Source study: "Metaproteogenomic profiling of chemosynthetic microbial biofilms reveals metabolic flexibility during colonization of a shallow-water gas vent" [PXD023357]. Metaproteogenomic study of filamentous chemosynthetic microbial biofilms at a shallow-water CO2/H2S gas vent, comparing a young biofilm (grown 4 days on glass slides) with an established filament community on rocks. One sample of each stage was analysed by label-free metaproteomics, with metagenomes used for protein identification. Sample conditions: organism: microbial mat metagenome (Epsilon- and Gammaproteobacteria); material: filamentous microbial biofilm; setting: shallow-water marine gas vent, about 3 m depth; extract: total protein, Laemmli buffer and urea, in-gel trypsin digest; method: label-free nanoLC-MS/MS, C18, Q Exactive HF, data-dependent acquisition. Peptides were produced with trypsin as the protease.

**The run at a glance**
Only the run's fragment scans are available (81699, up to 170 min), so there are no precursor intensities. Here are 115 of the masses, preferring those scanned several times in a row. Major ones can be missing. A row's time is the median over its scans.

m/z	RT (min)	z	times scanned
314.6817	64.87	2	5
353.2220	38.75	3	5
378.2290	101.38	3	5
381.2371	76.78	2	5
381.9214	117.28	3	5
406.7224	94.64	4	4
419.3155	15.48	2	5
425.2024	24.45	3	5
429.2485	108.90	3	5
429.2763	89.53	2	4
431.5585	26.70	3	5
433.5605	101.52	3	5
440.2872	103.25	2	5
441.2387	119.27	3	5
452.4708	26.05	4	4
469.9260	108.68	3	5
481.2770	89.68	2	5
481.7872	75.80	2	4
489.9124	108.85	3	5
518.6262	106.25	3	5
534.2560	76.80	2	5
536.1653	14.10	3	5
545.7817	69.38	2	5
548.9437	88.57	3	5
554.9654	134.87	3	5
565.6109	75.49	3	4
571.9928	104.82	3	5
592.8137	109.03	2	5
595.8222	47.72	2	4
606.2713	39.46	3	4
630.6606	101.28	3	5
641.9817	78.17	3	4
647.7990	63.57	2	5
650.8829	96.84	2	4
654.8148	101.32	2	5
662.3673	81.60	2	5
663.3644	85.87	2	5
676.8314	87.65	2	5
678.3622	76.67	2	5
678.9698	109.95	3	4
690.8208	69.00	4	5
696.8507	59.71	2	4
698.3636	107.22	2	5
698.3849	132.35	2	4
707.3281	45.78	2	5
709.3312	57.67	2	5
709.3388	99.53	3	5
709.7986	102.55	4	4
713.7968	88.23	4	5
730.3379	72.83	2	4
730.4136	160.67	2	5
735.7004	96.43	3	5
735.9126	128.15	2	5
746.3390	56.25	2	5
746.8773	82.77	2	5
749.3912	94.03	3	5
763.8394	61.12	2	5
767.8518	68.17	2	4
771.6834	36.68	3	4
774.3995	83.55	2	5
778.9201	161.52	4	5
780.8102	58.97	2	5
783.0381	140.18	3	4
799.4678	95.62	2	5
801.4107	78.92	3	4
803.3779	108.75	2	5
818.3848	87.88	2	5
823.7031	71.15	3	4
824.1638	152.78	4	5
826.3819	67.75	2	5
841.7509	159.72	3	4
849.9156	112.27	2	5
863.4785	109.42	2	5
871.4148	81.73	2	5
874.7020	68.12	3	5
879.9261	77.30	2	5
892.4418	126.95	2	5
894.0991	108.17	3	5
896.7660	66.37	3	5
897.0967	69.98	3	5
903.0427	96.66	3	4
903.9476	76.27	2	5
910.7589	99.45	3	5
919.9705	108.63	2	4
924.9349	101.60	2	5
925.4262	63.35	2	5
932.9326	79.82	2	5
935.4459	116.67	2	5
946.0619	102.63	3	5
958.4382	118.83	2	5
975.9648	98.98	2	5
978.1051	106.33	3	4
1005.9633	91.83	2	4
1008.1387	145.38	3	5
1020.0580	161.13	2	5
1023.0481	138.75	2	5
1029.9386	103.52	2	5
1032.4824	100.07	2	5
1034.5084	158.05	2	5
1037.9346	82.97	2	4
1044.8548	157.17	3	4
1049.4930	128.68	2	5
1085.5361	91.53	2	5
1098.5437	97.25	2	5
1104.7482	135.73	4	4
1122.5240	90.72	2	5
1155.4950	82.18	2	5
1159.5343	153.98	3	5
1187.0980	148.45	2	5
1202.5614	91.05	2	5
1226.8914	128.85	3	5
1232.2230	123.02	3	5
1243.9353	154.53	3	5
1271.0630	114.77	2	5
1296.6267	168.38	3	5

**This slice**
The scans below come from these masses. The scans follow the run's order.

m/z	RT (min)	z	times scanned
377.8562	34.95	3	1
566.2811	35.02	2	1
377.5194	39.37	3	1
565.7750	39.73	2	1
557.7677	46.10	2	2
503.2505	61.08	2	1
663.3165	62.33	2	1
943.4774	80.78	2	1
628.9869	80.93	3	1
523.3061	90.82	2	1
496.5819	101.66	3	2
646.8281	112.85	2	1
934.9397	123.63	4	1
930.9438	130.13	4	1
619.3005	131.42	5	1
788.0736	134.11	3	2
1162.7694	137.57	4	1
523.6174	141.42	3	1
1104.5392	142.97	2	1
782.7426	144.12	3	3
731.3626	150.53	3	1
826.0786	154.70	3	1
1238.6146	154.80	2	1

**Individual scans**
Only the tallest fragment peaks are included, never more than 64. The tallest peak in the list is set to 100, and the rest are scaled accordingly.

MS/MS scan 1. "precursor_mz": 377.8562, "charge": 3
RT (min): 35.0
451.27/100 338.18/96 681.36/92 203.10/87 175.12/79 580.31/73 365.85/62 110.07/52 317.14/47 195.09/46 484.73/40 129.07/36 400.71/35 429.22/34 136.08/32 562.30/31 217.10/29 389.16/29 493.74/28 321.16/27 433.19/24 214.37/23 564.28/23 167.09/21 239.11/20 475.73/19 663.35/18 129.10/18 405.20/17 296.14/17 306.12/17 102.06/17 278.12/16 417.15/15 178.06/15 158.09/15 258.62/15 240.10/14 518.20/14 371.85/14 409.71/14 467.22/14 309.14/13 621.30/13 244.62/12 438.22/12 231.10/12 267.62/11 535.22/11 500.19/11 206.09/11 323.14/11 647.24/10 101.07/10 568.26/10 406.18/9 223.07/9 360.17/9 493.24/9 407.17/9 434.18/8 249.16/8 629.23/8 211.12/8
Assignments: y1 +R = 175.12 | y2 +Y = 338.18 | y3 +L = 451.27 | y4 +E = 580.31 | y5 +T = 681.36 | y6 2+ +H = 409.71 | y7 2+ +G = 438.22 | y1-NH3 = 158.09 | y2-NH3 = 321.16 | y4-H2O = 562.30 | y5-H2O = 663.35 | y6-H2O 2+ = 400.71 | y7-H2O 2+ = 429.22 | y8-H2O 2+ = 493.24 | y8-NH3 2+ = 493.74 | b2-H2O = 239.11 | b2-NH3 = 240.10 | b3-H2O = 296.14 | b4-H2O = 433.19 | b4-NH3 = 434.18 | b4-H2O 2+ = 217.10 | b5-NH3 = 535.22 | b5-H2O 2+ = 267.62 | a1 = 101.07 | precursor-H2O 3+ = 371.85 | int. GH-CO = 167.09 | int. GH = 195.09 | int. TE-CO = 203.10 | int. TE = 231.10 | imm. E = 102.06 | imm. H = 110.07 | imm. Y = 136.08
Candidate peptides:
- QQGHTELYR 0.99

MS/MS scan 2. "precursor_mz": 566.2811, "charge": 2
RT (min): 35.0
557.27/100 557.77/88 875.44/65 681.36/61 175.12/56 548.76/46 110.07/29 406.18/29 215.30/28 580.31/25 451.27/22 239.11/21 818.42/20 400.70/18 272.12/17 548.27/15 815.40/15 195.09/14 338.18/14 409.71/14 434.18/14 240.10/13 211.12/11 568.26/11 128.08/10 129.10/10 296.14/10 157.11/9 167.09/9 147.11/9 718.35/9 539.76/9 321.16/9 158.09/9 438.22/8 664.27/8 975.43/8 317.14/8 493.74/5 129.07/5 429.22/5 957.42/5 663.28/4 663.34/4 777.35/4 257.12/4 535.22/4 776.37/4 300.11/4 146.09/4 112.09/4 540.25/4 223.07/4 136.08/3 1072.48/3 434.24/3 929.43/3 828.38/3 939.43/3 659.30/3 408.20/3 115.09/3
Same neutral mass as scan 1, at another charge and at about the same time. Shared peaks include that scan's y1, y2, y3, y4, y5, y6 2+ and y7 2+.
Assignments: y1 +R = 175.12 | y2 +Y = 338.18 | y3 +L = 451.27 | y4 +E = 580.31 | y5 +T = 681.36 | y6 +H = 818.42 | y6 2+ = 409.71 | y7 +G = 875.44 | y7 2+ = 438.22 | b2 +QQ = 257.12 | y1-H2O = 157.11 | y1-NH3 = 158.09 | y2-NH3 = 321.16 | y3-NH3 = 434.24 | y5-H2O = 663.34 | y6-H2O 2+ = 400.70 | y7-H2O 2+ = 429.22 | y8-NH3 2+ = 493.74 | b2-H2O = 239.11 | b2-NH3 = 240.10 | b3-H2O = 296.14 | b4-NH3 = 434.18 | b5-NH3 = 535.22 | b6-H2O = 663.28 | b6-NH3 = 664.27 | b7-H2O = 776.37 | b7-NH3 = 777.35 | b8-H2O = 939.43 | precursor-H2O 2+ = 557.27 | precursor-NH3 2+ = 557.77 | int. GH-CO = 167.09 | int. GH = 195.09 | imm. H = 110.07 | imm. R-NH3 = 112.09 | imm. Y = 136.08
Candidate peptides:
- QQGHTELYR 0.99

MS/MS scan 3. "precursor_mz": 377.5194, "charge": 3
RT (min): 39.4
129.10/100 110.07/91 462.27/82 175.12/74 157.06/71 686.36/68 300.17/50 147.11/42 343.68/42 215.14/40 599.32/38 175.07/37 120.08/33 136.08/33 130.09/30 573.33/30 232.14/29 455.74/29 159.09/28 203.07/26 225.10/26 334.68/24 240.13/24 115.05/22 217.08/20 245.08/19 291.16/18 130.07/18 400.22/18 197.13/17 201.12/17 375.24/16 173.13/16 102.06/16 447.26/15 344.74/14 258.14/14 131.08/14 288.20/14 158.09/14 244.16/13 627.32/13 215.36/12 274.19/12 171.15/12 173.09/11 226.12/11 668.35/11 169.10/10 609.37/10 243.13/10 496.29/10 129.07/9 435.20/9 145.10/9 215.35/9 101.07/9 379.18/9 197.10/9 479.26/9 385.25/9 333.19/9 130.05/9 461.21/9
Assignments: y1 +R = 175.12 | y2 +L = 288.20 | y3 +S = 375.24 | y4 +S = 462.27 | y5 +H = 599.32 | y5 2+ = 300.17 | y6 +S = 686.36 | y6 2+ = 343.68 | y7 2+ +L = 400.22 | b2 +SD = 203.07 | y1-NH3 = 158.09 | y5-H2O 2+ = 291.16 | y6-H2O = 668.35 | y6-H2O 2+ = 334.68 | y8-H2O 2+ = 455.74 | a2 = 175.07 | int. LS-CO = 173.13 | int. SH-CO = 197.10 | int. LS = 201.12 | int. EL-CO = 215.14 | int. DE-CO = 217.08 | int. SH = 225.10 | int. EL = 243.13 | int. DE = 245.08 | imm. E = 102.06 | imm. H = 110.07
Candidate peptides:
- SDELSHSSLR 0.99

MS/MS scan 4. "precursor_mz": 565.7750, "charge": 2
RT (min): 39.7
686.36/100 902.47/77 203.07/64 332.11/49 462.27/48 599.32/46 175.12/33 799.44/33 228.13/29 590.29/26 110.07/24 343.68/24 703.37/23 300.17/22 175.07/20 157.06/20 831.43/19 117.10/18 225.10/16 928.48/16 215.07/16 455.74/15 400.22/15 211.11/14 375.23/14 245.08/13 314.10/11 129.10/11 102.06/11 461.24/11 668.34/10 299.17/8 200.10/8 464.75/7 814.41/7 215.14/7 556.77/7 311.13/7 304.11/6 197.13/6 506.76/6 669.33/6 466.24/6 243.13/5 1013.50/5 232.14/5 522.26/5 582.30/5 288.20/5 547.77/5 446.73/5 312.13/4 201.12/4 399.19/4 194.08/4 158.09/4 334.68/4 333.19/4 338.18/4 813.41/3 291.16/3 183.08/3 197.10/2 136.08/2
The same neutral mass as scan 3, in a different charge state and at about the same time. Recurring here: that scan's y2, y3, y4, y5, y5 2+, y6, y6 2+ and y7 2+.
Assignments: y1 +R = 175.12 | y2 +L = 288.20 | y3 +S = 375.23 | y4 +S = 462.27 | y5 +H = 599.32 | y5 2+ = 300.17 | y6 +S = 686.36 | y6 2+ = 343.68 | y7 +L = 799.44 | y7 2+ = 400.22 | y8 +E = 928.48 | y8 2+ = 464.75 | y9 2+ +D = 522.26 | b2 +SD = 203.07 | b3 +E = 332.11 | y1-NH3 = 158.09 | y5-NH3 = 582.30 | y5-H2O 2+ = 291.16 | y6-H2O = 668.34 | y6-NH3 = 669.33 | y6-H2O 2+ = 334.68 | y8-H2O 2+ = 455.74 | b3-H2O = 314.10 | a2 = 175.07 | a3 = 304.11 | precursor-H2O 2+ = 556.77 | int. SH-CO = 197.10 | int. LS = 201.12 | int. EL-CO = 215.14 | int. SH = 225.10 | int. EL = 243.13 | int. DE = 245.08 | int. SHS = 312.13 | int. LSH = 338.18 | imm. E = 102.06 | imm. H = 110.07
Candidate peptides:
- SDELSHSSLR 0.99

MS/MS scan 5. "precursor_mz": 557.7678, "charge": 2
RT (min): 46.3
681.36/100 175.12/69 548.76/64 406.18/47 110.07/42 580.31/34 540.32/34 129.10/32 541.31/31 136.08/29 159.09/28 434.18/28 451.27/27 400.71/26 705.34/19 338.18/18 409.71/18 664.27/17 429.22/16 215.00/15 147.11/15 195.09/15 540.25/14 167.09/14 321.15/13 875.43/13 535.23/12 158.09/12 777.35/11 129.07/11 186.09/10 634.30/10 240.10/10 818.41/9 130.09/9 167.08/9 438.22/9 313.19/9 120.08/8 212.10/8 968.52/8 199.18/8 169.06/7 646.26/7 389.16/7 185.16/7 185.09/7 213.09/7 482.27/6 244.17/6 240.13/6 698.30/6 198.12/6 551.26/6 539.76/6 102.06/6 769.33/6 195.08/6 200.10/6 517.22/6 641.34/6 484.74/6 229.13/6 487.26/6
Relative to scan 1, this peptide measures about 17.03 Da lighter. Recurring here: that scan's y1, y2, y3, y4, y5, y6 2+ and y7 2+.
Assignments: y1 +R = 175.12 | y2 +Y = 338.18 | y3 +L = 451.27 | y4 +E = 580.31 | y5 +T = 681.36 | y6 +H = 818.41 | y6 2+ = 409.71 | y7 +G = 875.43 | y7 2+ = 438.22 | b2 +[Gln->pyro-Glu]-QQ = 240.10 | b4 +GH = 434.18 | b5 +T = 535.23 | b6 +E = 664.27 | b7 +L = 777.35 | y1-NH3 = 158.09 | y2-NH3 = 321.15 | y6-H2O 2+ = 400.71 | y7-H2O 2+ = 429.22 | b5-H2O = 517.22 | b6-H2O = 646.26 | a2 = 212.10 | a4 = 406.18 | precursor-H2O 2+ = 548.76 | int. GH-CO = 167.09 | int. QG = 186.09 | int. GH = 195.09 | imm. E = 102.06 | imm. H = 110.07 | imm. Y = 136.08
Candidate peptides:
- [Gln->pyro-Glu]-QQGHTELYR 0.99

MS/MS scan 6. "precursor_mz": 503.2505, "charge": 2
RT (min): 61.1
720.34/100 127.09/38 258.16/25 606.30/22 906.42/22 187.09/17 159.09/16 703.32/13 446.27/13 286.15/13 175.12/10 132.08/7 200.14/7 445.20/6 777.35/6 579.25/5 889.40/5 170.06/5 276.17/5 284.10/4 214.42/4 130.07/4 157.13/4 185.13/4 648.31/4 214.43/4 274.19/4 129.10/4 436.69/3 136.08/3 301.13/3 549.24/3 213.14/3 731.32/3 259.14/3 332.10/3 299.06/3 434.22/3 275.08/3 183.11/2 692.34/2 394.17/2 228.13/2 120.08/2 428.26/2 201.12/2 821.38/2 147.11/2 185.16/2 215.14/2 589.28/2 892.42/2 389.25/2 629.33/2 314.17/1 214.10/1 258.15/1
Assignments: y1 +R = 175.12 | y2 +T = 276.17 | y3 +L = 389.25 | y4 +G = 446.27 | y5 +C[Carbamidomethyl] = 606.30 | y6 +N = 720.34 | y7 +W = 906.42 | b2 +VW = 286.15 | y2-NH3 = 259.14 | y4-H2O = 428.26 | y5-NH3 = 589.28 | y6-NH3 = 703.32 | y7-NH3 = 889.40 | y7-NH3 2+ = 445.20 | a2 = 258.16 | int. LT = 215.14 | int. NC[Carbamidomethyl] = 275.08 | int. WN = 301.13 | int. NC[Carbamidomethyl]G = 332.10 | imm. W = 159.09
Candidate peptides:
- VWNC[Carbamidomethyl]GLTR 0.99

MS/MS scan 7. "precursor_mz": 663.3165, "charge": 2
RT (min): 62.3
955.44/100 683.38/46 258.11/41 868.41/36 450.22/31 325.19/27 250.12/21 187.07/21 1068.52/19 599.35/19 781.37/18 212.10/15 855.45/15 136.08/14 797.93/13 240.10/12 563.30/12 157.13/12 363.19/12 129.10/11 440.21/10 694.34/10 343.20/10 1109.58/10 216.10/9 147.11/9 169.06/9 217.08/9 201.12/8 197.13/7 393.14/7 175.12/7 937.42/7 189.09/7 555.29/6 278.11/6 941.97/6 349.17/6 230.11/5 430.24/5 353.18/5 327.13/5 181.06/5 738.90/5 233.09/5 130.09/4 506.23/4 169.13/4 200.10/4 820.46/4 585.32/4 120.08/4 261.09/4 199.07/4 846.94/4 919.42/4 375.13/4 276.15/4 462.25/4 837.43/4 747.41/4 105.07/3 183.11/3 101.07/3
Assignments: y1 +K = 147.11 | y2 +E = 276.15 | y6 = 694.34 | y7 +S = 781.37 | y8 +S = 868.41 | y9 +S = 955.44 | y10 +I = 1068.52 | b2 +EG = 187.07 | b3 +A = 258.11 | y1-H2O = 129.10 | y1-NH3 = 130.09 | y9-H2O = 937.42 | b2-H2O = 169.06 | b3-H2O = 240.10 | b4-H2O = 353.18 | b5-H2O = 440.21 | a3 = 230.11 | int. IS-H2O = 183.11 | int. IS = 201.12
Candidate peptides:
- EGAISSSM[Oxidation]ISAEK 0.98

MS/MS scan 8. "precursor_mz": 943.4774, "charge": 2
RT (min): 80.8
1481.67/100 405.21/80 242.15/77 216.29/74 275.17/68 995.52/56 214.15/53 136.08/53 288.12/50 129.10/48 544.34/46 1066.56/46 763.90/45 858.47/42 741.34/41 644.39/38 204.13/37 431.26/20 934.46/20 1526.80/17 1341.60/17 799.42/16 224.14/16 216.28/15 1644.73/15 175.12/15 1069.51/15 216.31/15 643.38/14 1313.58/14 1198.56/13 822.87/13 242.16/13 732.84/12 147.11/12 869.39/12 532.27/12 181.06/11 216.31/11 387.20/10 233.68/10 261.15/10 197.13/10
Assignments: y1 +K = 147.11 | y2 +G = 204.13 | y3 +A = 275.17 | y5 +GV = 431.26 | y6 +I = 544.34 | y10 = 858.47 | y11 +H = 995.52 | y12 +A = 1066.56 | y16 = 1526.80 | y16 2+ = 763.90 | y17 2+ +A = 799.42 | b3 +ATD = 288.12 | b14 = 1341.60 | y1-H2O = 129.10 | precursor-NH3 2+ = 934.46 | int. PTYVA = 532.27 | imm. Y = 136.08
Candidate peptides:
- ATDAPTYVAHGAADIGVAGK at M+1 0.99

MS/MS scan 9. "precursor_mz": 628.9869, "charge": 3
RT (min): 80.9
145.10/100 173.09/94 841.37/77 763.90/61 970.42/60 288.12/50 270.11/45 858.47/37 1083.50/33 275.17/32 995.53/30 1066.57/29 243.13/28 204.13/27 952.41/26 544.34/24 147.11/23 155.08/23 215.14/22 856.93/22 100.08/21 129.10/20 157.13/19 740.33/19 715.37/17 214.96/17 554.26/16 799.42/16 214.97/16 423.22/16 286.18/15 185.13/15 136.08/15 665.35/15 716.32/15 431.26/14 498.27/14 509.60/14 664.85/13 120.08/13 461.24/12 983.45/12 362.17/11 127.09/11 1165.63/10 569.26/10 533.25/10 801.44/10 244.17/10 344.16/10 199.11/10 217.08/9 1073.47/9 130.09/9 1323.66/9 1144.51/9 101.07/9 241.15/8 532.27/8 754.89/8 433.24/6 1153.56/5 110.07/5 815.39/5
Assignments: y1 +K = 147.11 | y2 +G = 204.13 | y3 +A = 275.17 | y5 +GV = 431.26 | y6 +I = 544.34 | y9 +AAD = 801.44 | y10 +G = 858.47 | y11 +H = 995.53 | y11 2+ = 498.27 | y12 +A = 1066.57 | y13 +V = 1165.63 | y14 2+ +Y = 664.85 | y15 2+ +T = 715.37 | y16 2+ +P = 763.90 | y17 2+ +A = 799.42 | y18 2+ +D = 856.93 | b2 +AT = 173.09 | b3 +D = 288.12 | y1-H2O = 129.10 | y1-NH3 = 130.09 | y16-H2O 2+ = 754.89 | b2-H2O = 155.08 | b3-H2O = 270.11 | a2 = 145.10 | int. PT = 199.11 | int. TD = 217.08 | int. PTY-H2O = 344.16 | int. PTY = 362.17 | int. PTYV = 461.24 | int. PTYVA = 532.27 | imm. H = 110.07 | imm. Y = 136.08 | y14 2+ isotope = 665.35
Candidate peptides:
- ATDAPTYVAHGAADIGVAGK 0.99

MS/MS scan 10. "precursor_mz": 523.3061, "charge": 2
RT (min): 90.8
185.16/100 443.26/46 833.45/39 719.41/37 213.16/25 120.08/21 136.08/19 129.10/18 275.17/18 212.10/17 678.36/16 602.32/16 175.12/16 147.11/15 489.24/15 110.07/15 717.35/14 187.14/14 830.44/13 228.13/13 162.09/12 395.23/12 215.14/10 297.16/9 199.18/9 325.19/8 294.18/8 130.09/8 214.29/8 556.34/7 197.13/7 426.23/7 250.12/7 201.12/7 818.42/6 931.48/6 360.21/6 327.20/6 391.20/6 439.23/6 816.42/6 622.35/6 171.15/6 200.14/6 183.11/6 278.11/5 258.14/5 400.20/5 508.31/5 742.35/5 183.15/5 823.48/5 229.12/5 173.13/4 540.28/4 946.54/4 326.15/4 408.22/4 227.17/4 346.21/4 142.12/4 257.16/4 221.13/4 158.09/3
Assignments: y1 +K = 147.11 | y2 +F = 294.18 | y3 +T = 395.23 | y4 +I = 508.31 | y5 +N = 622.35 | y6 +P = 719.41 | y6 2+ = 360.21 | y7 +N = 833.45 | y8 +I = 946.54 | b2 +VI = 213.16 | b3 +N = 327.20 | y1-H2O = 129.10 | y1-NH3 = 130.09 | y7-NH3 = 816.42 | y7-H2O 2+ = 408.22 | a2 = 185.16 | int. INP = 325.19 | int. NPN = 326.15 | int. PNIT = 426.23 | int. INPN = 439.23 | imm. F = 120.08
Candidate peptides:
- VINPNITFK 0.99

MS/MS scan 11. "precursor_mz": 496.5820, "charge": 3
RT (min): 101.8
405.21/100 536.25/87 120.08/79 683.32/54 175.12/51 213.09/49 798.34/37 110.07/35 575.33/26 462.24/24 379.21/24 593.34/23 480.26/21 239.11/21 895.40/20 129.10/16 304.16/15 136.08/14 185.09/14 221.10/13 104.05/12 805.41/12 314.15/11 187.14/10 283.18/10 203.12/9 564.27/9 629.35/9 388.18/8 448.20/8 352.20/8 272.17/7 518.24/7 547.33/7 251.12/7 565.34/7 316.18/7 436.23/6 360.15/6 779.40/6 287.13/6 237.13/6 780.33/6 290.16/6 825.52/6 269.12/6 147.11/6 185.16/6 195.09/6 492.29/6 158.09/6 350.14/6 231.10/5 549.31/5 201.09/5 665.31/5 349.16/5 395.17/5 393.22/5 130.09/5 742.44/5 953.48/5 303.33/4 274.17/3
Assignments: y1 +R = 175.12 | y2 +E = 304.16 | y3 +T = 405.21 | y4 +M = 536.25 | y5 +F = 683.32 | y6 +D = 798.34 | y7 +P = 895.40 | y7 2+ = 448.20 | b3 +LQH = 379.21 | b4 +T = 480.26 | b5 +L = 593.34 | b7 +PD = 805.41 | y1-NH3 = 158.09 | y2-NH3 = 287.13 | y3-NH3 = 388.18 | y4-H2O = 518.24 | y5-H2O = 665.31 | y6-H2O = 780.33 | b4-H2O = 462.24 | b5-H2O = 575.33 | a5 = 565.34 | int. PD-CO = 185.09 | int. PD = 213.09 | int. HT-H2O = 221.10 | int. TE = 231.10 | int. HT = 239.11 | int. HTL = 352.20 | int. PDF = 360.15 | imm. M = 104.05 | imm. H = 110.07 | imm. F = 120.08
Candidate peptides:
- LQHTLPDFMTER 0.99

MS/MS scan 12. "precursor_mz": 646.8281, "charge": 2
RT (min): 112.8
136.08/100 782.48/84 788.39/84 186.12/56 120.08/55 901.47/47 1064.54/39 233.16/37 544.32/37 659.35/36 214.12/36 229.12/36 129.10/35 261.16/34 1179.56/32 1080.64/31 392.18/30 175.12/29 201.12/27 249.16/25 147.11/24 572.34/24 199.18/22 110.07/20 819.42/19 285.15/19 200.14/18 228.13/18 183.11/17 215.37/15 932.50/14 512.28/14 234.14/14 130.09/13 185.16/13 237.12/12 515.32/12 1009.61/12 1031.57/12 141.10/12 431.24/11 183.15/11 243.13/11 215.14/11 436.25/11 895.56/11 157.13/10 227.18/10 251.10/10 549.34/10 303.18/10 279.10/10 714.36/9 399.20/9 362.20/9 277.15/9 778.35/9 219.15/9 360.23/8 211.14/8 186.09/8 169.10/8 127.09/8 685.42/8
Assignments: y1 +R = 175.12 | y3 +GA = 303.18 | y4 +Q = 431.24 | y5 +L = 544.32 | y6 +D = 659.35 | y7 +E = 788.39 | y8 +L = 901.47 | y9 +Y = 1064.54 | y10 +D = 1179.56 | b2 +ID = 229.12 | b3 +Y = 392.18 | a2 = 201.12 | imm. Y = 136.08
Candidate peptides:
- IDYLEDLQGAR 0.99

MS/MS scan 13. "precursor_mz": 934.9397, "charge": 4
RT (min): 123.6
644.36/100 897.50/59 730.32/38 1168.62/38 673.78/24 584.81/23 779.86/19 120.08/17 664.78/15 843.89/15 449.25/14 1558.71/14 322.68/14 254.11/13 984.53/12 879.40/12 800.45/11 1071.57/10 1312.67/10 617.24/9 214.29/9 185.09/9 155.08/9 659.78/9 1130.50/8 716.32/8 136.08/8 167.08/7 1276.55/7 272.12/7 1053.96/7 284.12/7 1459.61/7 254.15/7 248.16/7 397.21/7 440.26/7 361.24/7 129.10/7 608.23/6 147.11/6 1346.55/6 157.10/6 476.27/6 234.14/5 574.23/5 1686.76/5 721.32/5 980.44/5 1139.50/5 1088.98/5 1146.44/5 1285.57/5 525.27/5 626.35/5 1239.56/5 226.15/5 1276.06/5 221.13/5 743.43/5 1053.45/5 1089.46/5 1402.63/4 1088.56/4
Assignments: y1 +K = 147.11 | y2 +T = 248.16 | y3 +L = 361.24 | y4 +D = 476.27 | y6 +PA = 644.36 | y6 2+ = 322.68 | y7 +V = 743.43 | y8 +G = 800.45 | y9 +P = 897.50 | y9 2+ = 449.25 | y10 +S = 984.53 | y11 +S = 1071.57 | y12 +P = 1168.62 | y12 2+ = 584.81 | y14 +GS = 1312.67 | b10 = 1146.44 | b11 2+ +S = 617.24 | b12 +L = 1346.55 | b12 2+ = 673.78 | b13 2+ +L = 730.32 | b14 +V = 1558.71 | b14 2+ = 779.86 | b15 +Q = 1686.76 | b15 2+ = 843.89 | b16 2+ +A = 879.40 | b20 2+ = 1053.45 | b21 2+ +A = 1088.98 | b22 2+ +T = 1139.50 | y1-H2O = 129.10 | y6-H2O = 626.35 | b11-H2O 2+ = 608.23 | b12-H2O 2+ = 664.78 | b13-H2O 2+ = 721.32 | b22-H2O 2+ = 1130.50 | b25-H2O 2+ = 1276.06 | b25-NH3 2+ = 1276.55 | a2 = 221.13 | int. PG = 155.08 | int. GV = 157.10 | int. SP-H2O = 167.08 | int. SP = 185.09 | int. SPS-H2O = 254.11 | int. PGV = 254.15 | int. SPS = 272.12 | int. PAD = 284.12 | int. PADL = 397.21 | int. PSSPGV = 525.27 | imm. F = 120.08 | imm. Y = 136.08
Candidate peptides:
- FTGC[Carbamidomethyl]YHGHADSLLVQAGSGM[Oxidation]ATFGSPSSPGVPADLTK 0.99

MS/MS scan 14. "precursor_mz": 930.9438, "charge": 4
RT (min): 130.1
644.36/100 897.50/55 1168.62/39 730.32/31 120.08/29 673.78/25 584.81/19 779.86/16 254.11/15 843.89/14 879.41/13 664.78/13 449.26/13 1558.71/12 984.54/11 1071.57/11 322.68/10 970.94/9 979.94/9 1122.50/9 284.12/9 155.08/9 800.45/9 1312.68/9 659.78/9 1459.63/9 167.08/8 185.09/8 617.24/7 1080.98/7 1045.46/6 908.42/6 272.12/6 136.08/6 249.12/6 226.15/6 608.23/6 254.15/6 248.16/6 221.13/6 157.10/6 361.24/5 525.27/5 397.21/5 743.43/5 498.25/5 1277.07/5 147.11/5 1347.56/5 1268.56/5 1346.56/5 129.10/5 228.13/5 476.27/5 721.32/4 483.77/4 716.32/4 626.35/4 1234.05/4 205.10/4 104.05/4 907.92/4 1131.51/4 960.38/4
Relative to scan 13, this peptide measures about 15.98 Da lighter. The peaks in common include that scan's y8, y9, y9 2+, y10, y11, y12, y12 2+ and y14. Moved by the same mass, divided by the ion's charge: scan 13's b20 2+ to 1045.46, b21 2+ to 1080.98, b22 2+ to 1131.51.
Assignments: y1 +K = 147.11 | y2 +T = 248.16 | y3 +L = 361.24 | y4 +D = 476.27 | y6 +PA = 644.36 | y6 2+ = 322.68 | y7 +V = 743.43 | y8 +G = 800.45 | y9 +P = 897.50 | y9 2+ = 449.26 | y10 +S = 984.54 | y11 +S = 1071.57 | y12 +P = 1168.62 | y12 2+ = 584.81 | y14 +GS = 1312.68 | b2 +FT = 249.12 | b8 = 960.38 | b11 2+ +ADS = 617.24 | b12 +L = 1346.56 | b12 2+ = 673.78 | b13 2+ +L = 730.32 | b14 +V = 1558.71 | b14 2+ = 779.86 | b15 2+ +Q = 843.89 | b16 2+ +A = 879.41 | b17 2+ +G = 907.92 | b19 2+ +SG = 979.94 | b20 2+ +M = 1045.46 | b21 2+ +A = 1080.98 | b22 2+ +T = 1131.51 | b25 2+ +FGS = 1277.07 | y1-H2O = 129.10 | y6-H2O = 626.35 | y10-H2O 2+ = 483.77 | b11-H2O 2+ = 608.23 | b12-H2O 2+ = 664.78 | b13-H2O 2+ = 721.32 | b19-H2O 2+ = 970.94 | b22-H2O 2+ = 1122.50 | b25-NH3 2+ = 1268.56 | a2 = 221.13 | int. PG = 155.08 | int. GV = 157.10 | int. SP-H2O = 167.08 | int. SP = 185.09 | int. FG = 205.10 | int. VQ = 228.13 | int. SPS-H2O = 254.11 | int. PGV = 254.15 | int. SPS = 272.12 | int. PAD = 284.12 | int. PADL = 397.21 | int. PADLT = 498.25 | int. PSSPGV = 525.27 | imm. M = 104.05 | imm. F = 120.08 | imm. Y = 136.08 | b17 2+ isotope = 908.42 | b12 isotope = 1347.56
Candidate peptides:
- FTGC[Carbamidomethyl]YHGHADSLLVQAGSGMATFGSPSSPGVPADLTK 0.99

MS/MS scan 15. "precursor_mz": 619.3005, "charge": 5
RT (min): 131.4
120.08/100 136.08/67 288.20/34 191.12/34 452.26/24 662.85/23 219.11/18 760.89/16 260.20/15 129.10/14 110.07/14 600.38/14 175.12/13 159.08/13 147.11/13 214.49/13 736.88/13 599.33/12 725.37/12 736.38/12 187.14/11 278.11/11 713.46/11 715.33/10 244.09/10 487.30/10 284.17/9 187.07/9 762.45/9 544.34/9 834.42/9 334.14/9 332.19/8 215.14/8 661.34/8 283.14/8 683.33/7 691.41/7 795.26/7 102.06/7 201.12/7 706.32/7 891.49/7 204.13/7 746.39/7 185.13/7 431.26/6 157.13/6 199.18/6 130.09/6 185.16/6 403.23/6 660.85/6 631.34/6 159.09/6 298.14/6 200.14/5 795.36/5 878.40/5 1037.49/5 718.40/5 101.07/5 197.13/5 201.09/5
Assignments: y1 +K = 147.11 | y2 +H = 284.17 | y4 +PA = 452.26 | y5 +F = 599.33 | y6 +F = 746.39 | b2 +AF = 219.11 | y1-H2O = 129.10 | y1-NH3 = 130.09 | a2 = 191.12 | int. AFD = 334.14 | imm. Q = 101.07 | imm. E = 102.06 | imm. H = 110.07 | imm. F = 120.08 | imm. Y = 136.08
Candidate peptides:
- AFVDSHENITIAFDYHSQGNVFFPAHK at M+1 0.60

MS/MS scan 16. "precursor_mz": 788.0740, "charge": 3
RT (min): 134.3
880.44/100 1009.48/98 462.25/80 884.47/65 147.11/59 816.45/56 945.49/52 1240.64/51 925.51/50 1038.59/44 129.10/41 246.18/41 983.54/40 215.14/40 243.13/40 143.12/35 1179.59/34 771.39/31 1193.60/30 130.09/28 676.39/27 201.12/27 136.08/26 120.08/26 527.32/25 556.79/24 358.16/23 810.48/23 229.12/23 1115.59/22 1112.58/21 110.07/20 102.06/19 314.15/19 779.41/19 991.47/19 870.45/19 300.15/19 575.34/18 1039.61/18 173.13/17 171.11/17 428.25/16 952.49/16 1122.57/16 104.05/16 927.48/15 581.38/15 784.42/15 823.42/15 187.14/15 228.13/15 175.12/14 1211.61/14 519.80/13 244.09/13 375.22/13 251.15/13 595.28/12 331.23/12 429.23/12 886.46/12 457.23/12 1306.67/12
Assignments: y1 +K = 147.11 | y2 +V = 246.18 | y3 +E = 375.22 | y4 +S = 462.25 | y5 +I = 575.34 | y6 +T = 676.39 | y7 +M[Oxidation] = 823.42 | y8 +G = 880.44 | y9 +E = 1009.48 | y10 +I = 1122.57 | y11 +G = 1179.59 | b2 +LE = 243.13 | b3 +D = 358.16 | b4 +V = 457.23 | b7 +KDA = 771.39 | b8 +L = 884.47 | b9 +V = 983.54 | b10 +E = 1112.58 | b10 2+ = 556.79 | b12 +AG = 1240.64 | y1-H2O = 129.10 | y1-NH3 = 130.09 | y8-CH4SO = 816.45 | y9-CH4SO = 945.49 | y9-H2O = 991.47 | y11-CH4SO = 1115.59 | a2 = 215.14 | a4 = 429.23 | int. GI-CO = 143.12 | int. GI = 171.11 | int. IS-CO = 173.13 | int. IS = 201.12 | int. VE = 229.12 | int. DAL = 300.15 | int. KDAL = 428.25 | imm. E = 102.06 | imm. M = 104.05
Candidate peptides:
- LEDVKDALVEAGIEGM[Oxidation]TISEVK 0.99

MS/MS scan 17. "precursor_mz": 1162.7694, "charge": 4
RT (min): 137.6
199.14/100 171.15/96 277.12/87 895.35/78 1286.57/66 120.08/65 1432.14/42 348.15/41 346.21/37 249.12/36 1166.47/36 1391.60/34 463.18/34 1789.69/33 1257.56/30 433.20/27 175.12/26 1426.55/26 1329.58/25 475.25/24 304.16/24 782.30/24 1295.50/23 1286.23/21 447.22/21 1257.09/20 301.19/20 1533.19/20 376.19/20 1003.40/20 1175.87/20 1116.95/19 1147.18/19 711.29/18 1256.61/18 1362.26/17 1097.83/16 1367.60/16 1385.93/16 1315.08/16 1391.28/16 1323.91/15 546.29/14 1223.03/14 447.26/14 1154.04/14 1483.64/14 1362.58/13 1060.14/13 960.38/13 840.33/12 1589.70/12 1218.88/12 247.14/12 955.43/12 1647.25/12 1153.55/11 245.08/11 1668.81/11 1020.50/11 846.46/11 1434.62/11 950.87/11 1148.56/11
Assignments: y1 +R = 175.12 | y2 +E = 304.16 | y3 +E = 433.20 | y5 +YD = 711.29 | y6 +E = 840.33 | y7 +Y = 1003.40 | y9 +EY = 1295.50 | y10 +M = 1426.55 | y11 2+ +H = 782.30 | y13 +PE = 1789.69 | y13 2+ = 895.35 | y17 2+ = 1116.95 | y19 2+ +IV = 1223.03 | y21 2+ +LA = 1315.08 | y23 2+ +PH = 1432.14 | y26 2+ +NSN = 1589.70 | y26 3+ = 1060.14 | y27 3+ +L = 1097.83 | y29 3+ +SF = 1175.87 | y30 3+ +E = 1218.88 | y32 3+ +SD = 1286.23 | y34 3+ +DE = 1367.60 | b2 +VV = 199.14 | b3 +F = 346.21 | b4 +E = 475.25 | b5 +A = 546.29 | y14-H2O 2+ = 950.87 | a2 = 171.15 | a4 = 447.26 | int. DE = 245.08 | int. VF = 247.14 | int. FE-CO = 249.12 | int. FE = 277.12 | int. FEA = 348.15 | int. VFE = 376.19 | int. VFEA = 447.22 | int. FEAD = 463.18 | imm. F = 120.08 | y32 3+ isotope = 1286.57
Candidate peptides:
- VVFEADESDESFLNSNPHLAIVTNVEPEHMEYYEYDEER at M+2 0.98

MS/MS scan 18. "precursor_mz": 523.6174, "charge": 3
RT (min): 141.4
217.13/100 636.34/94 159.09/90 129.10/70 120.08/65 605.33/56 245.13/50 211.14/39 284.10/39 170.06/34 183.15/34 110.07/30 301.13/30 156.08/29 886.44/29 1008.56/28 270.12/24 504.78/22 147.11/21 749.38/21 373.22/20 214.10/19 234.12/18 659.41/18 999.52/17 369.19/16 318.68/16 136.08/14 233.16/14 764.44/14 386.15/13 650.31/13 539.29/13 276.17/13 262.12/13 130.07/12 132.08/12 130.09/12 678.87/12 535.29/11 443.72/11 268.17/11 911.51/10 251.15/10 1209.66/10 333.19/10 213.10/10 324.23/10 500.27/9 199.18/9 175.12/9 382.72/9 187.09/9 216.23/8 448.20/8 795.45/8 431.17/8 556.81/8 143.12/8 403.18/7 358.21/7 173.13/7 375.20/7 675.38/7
Assignments: y1 +H = 156.08 | y2 +G = 213.10 | y3 +G = 270.12 | y4 +V = 369.19 | y6 +GL = 539.29 | y7 +P = 636.34 | y7 2+ = 318.68 | y8 +K = 764.44 | y8 2+ = 382.72 | y9 +F = 911.51 | y10 +P = 1008.56 | y10 2+ = 504.78 | b2 +WN = 301.13 | b3 +F = 448.20 | b2-NH3 = 284.10 | b3-NH3 = 431.17 | b9-H2O 2+ = 535.29 | int. LP-CO = 183.15 | int. LP = 211.14 | int. PF-CO = 217.13 | int. NF-CO = 234.12 | int. PF = 245.13 | int. NF = 262.12 | int. PGL = 268.17 | int. FK = 276.17 | int. FLP = 358.21 | int. PFK = 373.22 | int. NFL = 375.20 | imm. H = 110.07 | imm. F = 120.08 | imm. W = 159.09
Candidate peptides:
- WNFLPFKPGLVGGH 0.99

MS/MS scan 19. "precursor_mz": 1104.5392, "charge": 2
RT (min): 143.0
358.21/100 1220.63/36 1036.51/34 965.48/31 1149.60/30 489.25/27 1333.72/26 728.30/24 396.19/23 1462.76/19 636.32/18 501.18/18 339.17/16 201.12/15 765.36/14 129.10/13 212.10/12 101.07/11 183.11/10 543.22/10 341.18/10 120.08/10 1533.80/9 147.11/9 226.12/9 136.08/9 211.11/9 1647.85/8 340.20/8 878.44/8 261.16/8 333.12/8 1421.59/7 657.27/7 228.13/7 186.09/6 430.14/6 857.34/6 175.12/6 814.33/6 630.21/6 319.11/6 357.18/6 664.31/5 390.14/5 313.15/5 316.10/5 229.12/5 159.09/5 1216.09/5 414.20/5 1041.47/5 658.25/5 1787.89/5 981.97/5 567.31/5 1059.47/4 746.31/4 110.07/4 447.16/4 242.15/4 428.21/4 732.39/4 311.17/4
Assignments: y1 +K = 147.11 | y2 +N = 261.16 | y3 +P = 358.21 | y4 +M = 489.25 | y5 +F = 636.32 | y6 +E = 765.36 | y7 +L = 878.44 | y8 +S = 965.48 | y9 +A = 1036.51 | y10 +L = 1149.60 | y11 +A = 1220.63 | y12 +L = 1333.72 | y13 +E = 1462.76 | y14 +A = 1533.80 | y15 +N = 1647.85 | b2 +EV = 229.12 | b3 +Q = 357.18 | b4 +G = 414.20 | b7 +M[Oxidation]NA = 746.31 | b10 +ELA = 1059.47 | y1-H2O = 129.10 | y3-H2O = 340.20 | y3-NH3 = 341.18 | y17-CH4SO = 1787.89 | y18-NH3 2+ = 981.97 | b2-H2O = 211.11 | b3-H2O = 339.17 | b4-H2O = 396.19 | b5-H2O = 543.22 | b6-H2O = 657.27 | b6-NH3 = 658.25 | b7-H2O = 728.30 | b8-H2O = 857.34 | b10-H2O = 1041.47 | a2 = 201.12 | int. QG = 186.09 | int. PN = 212.10 | int. VQ = 228.13 | int. GM[Oxidation]N = 319.11 | int. QGM[Oxidation] = 333.12 | int. GM[Oxidation]NA = 390.14 | int. NAEL = 428.21 | int. QGM[Oxidation]N = 447.16 | imm. Q = 101.07 | imm. F = 120.08
Candidate peptides:
- EVQGM[Oxidation]NAELALASLEFMPNK 0.99

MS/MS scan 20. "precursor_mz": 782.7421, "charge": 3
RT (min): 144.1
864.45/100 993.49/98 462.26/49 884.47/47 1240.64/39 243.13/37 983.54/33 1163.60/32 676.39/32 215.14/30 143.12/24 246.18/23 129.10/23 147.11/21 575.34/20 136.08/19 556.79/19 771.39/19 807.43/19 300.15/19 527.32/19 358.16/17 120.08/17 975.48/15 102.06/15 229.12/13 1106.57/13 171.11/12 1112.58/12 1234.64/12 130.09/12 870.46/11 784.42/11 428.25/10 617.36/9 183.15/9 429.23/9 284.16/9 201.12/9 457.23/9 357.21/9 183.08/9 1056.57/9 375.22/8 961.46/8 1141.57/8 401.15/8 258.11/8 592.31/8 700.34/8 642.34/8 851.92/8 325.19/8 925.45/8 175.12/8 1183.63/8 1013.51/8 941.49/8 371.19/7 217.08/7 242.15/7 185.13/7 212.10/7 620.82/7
Compared with scan 16, this peptide measures about 16.00 Da lighter. Recurring here: that scan's b10 2+, b12, y1, y2, y3, y4, y5 and y6. Shifted by that mass: scan 16's y7 to 807.43, y8 to 864.45, y9 to 993.49, y10 to 1106.57, y11 to 1163.60.
Assignments: y1 +K = 147.11 | y2 +V = 246.18 | y3 +E = 375.22 | y4 +S = 462.26 | y5 +I = 575.34 | y6 +T = 676.39 | y7 +M = 807.43 | y8 +G = 864.45 | y9 +E = 993.49 | y10 +I = 1106.57 | y11 +G = 1163.60 | y12 +A = 1234.64 | b2 +LE = 243.13 | b3 +D = 358.16 | b4 +V = 457.23 | b6 +KD = 700.34 | b7 +A = 771.39 | b8 +L = 884.47 | b9 +V = 983.54 | b10 +E = 1112.58 | b10 2+ = 556.79 | b11 +A = 1183.63 | b11 2+ = 592.31 | b12 +G = 1240.64 | b12 2+ = 620.82 | y1-H2O = 129.10 | y1-NH3 = 130.09 | y3-H2O = 357.21 | y9-H2O = 975.48 | b5-H2O 2+ = 284.16 | a2 = 215.14 | a4 = 429.23 | int. GI-CO = 143.12 | int. GI = 171.11 | int. AL = 185.13 | int. IS = 201.12 | int. SE = 217.08 | int. VE = 229.12 | int. AGI = 242.15 | int. EAG = 258.11 | int. DAL = 300.15 | int. EAGI = 371.19 | int. KDAL = 428.25 | imm. E = 102.06
Candidate peptides:
- LEDVKDALVEAGIEGMTISEVK 0.99

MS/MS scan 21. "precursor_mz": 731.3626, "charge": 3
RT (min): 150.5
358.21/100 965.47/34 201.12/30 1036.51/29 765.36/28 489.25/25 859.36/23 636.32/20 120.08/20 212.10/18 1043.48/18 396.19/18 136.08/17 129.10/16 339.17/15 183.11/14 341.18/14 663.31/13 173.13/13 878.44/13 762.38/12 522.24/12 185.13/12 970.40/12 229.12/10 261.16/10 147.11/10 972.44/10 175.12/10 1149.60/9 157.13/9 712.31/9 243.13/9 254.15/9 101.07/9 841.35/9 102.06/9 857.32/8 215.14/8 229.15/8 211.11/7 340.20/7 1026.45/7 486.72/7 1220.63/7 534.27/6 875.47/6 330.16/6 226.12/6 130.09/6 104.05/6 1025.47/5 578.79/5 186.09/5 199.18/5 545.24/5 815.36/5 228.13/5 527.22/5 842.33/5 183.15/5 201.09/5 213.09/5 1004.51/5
Compared with scan 19, this peptide measures about 16.00 Da lighter. Shared peaks include that scan's y4, y5, y6, y7, y8, y9, y10 and y11. Shifted by that mass: scan 19's b10 to 1043.48.
Assignments: y1 +K = 147.11 | y2 +N = 261.16 | y3 +P = 358.21 | y4 +M = 489.25 | y5 +F = 636.32 | y6 +E = 765.36 | y7 +L = 878.44 | y8 +S = 965.47 | y9 +A = 1036.51 | y10 +L = 1149.60 | y11 +A = 1220.63 | b2 +EV = 229.12 | b5 +QGM = 545.24 | b8 +NAE = 859.36 | b9 +L = 972.44 | b10 +A = 1043.48 | y1-H2O = 129.10 | y1-NH3 = 130.09 | y3-H2O = 340.20 | y3-NH3 = 341.18 | b2-H2O = 211.11 | b3-H2O = 339.17 | b4-H2O = 396.19 | b5-H2O = 527.22 | b7-H2O = 712.31 | b8-H2O = 841.35 | b8-NH3 = 842.33 | b10-H2O = 1025.47 | b10-NH3 = 1026.45 | a1 = 102.06 | a2 = 201.12 | int. LA-CO = 157.13 | int. LA = 185.13 | int. QG = 186.09 | int. AE = 201.09 | int. PN = 212.10 | int. EL-CO = 215.14 | int. VQ = 228.13 | int. EL = 243.13 | int. SLE = 330.16 | imm. Q = 101.07 | imm. M = 104.05 | imm. F = 120.08
Candidate peptides:
- EVQGMNAELALASLEFMPNK 0.99

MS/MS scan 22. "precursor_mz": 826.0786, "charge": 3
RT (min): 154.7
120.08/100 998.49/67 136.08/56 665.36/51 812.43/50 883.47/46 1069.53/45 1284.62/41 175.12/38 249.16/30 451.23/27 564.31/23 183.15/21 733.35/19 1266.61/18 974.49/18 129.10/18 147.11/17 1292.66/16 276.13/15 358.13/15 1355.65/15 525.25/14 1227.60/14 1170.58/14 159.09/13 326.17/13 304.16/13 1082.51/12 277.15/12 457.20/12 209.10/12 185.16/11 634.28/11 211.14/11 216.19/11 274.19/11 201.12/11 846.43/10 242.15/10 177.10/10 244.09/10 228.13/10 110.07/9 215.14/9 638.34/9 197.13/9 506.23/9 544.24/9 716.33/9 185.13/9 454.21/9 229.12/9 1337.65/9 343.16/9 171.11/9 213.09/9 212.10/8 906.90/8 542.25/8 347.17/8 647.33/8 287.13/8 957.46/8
Assignments: y1 +R = 175.12 | y2 +E = 304.16 | y3 +F = 451.23 | y4 +L = 564.31 | y5 +T = 665.36 | y6 +F = 812.43 | y7 +A = 883.47 | y8 +D = 998.49 | y9 +A = 1069.53 | y10 +T = 1170.58 | y11 +G = 1227.60 | y12 +G = 1284.62 | y13 +A = 1355.65 | b2 +LY = 277.15 | b4 +ND = 506.23 | b5 +Q = 634.28 | b6 +V = 733.35 | b7 +I = 846.43 | b9 +AG = 974.49 | y2-NH3 = 287.13 | y12-H2O = 1266.61 | y13-H2O = 1337.65 | b6-NH3 = 716.33 | b9-NH3 = 957.46 | a2 = 249.16 | int. IA = 185.13 | int. TL-H2O = 197.13 | int. TL = 215.14 | int. QV = 228.13 | int. IAG = 242.15 | int. DQ = 244.09 | int. AGF = 276.13 | int. DQV = 343.16 | int. AGFA = 347.17 | int. NDQ = 358.13 | int. NDQV = 457.20 | imm. F = 120.08 | imm. Y = 136.08
Candidate peptides:
- LYNDQVIAGFAGGTADAFTLFER 0.99

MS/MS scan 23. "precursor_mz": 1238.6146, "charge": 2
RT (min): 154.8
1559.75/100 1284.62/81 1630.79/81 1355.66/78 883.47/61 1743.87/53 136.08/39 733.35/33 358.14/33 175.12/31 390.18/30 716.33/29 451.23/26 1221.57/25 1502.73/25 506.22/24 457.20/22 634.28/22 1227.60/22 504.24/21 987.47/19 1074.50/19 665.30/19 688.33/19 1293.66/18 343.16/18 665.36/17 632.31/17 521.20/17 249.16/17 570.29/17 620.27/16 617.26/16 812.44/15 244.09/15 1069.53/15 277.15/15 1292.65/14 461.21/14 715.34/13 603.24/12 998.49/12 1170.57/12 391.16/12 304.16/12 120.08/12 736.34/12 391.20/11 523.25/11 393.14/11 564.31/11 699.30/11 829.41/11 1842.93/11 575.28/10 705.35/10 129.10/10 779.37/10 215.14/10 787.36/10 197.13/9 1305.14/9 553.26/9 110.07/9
The same neutral mass as scan 22, in a different charge state and at about the same time. The peaks in common include scan 22's y6, y7, y8, y9, y10, y11, y12 and y13.
Assignments: y1 +R = 175.12 | y2 +E = 304.16 | y3 +F = 451.23 | y4 +L = 564.31 | y5 +T = 665.36 | y6 +F = 812.44 | y7 +A = 883.47 | y8 +D = 998.49 | y9 +A = 1069.53 | y10 +T = 1170.57 | y11 +G = 1227.60 | y12 +G = 1284.62 | y13 +A = 1355.66 | y14 +F = 1502.73 | y15 +G = 1559.75 | y16 +A = 1630.79 | y17 +I = 1743.87 | y18 +V = 1842.93 | b2 +LY = 277.15 | b3 +N = 391.20 | b4 +D = 506.22 | b5 +Q = 634.28 | b6 +V = 733.35 | b5-NH3 = 617.26 | b6-H2O = 715.34 | b6-NH3 = 716.33 | b7-NH3 = 829.41 | a2 = 249.16 | a6 = 705.35 | int. TL-H2O = 197.13 | int. TL = 215.14 | int. DQ = 244.09 | int. DQV = 343.16 | int. NDQ = 358.14 | int. YND = 393.14 | int. NDQV = 457.20 | int. YNDQ = 521.20 | imm. F = 120.08 | imm. Y = 136.08
Candidate peptides:
- LYNDQVIAGFAGGTADAFTLFER 0.99

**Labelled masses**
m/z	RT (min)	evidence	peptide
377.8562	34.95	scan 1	QQGHTELYR
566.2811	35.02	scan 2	QQGHTELYR
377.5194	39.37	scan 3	SDELSHSSLR
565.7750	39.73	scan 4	SDELSHSSLR
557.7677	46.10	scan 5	[Gln->pyro-Glu]-QQGHTELYR
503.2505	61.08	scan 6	VWNC[Carbamidomethyl]GLTR
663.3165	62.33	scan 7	EGAISSSM[Oxidation]ISAEK
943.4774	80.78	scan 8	ATDAPTYVAHGAADIGVAGK at M+1
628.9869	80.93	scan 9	ATDAPTYVAHGAADIGVAGK
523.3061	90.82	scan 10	VINPNITFK
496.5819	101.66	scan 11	LQHTLPDFMTER
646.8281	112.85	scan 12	IDYLEDLQGAR
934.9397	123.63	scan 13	FTGC[Carbamidomethyl]YHGHADSLLVQAGSGM[Oxidation]ATFGSPSSPGVPADLTK
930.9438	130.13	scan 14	FTGC[Carbamidomethyl]YHGHADSLLVQAGSGMATFGSPSSPGVPADLTK
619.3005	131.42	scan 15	AFVDSHENITIAFDYHSQGNVFFPAHK at M+1 (uncertain)
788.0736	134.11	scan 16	LEDVKDALVEAGIEGM[Oxidation]TISEVK
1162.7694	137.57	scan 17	VVFEADESDESFLNSNPHLAIVTNVEPEHMEYYEYDEER at M+2
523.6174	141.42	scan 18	WNFLPFKPGLVGGH
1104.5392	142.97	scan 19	EVQGM[Oxidation]NAELALASLEFMPNK
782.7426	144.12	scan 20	LEDVKDALVEAGIEGMTISEVK
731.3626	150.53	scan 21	EVQGMNAELALASLEFMPNK
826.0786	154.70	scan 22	LYNDQVIAGFAGGTADAFTLFER
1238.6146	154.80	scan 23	LYNDQVIAGFAGGTADAFTLFER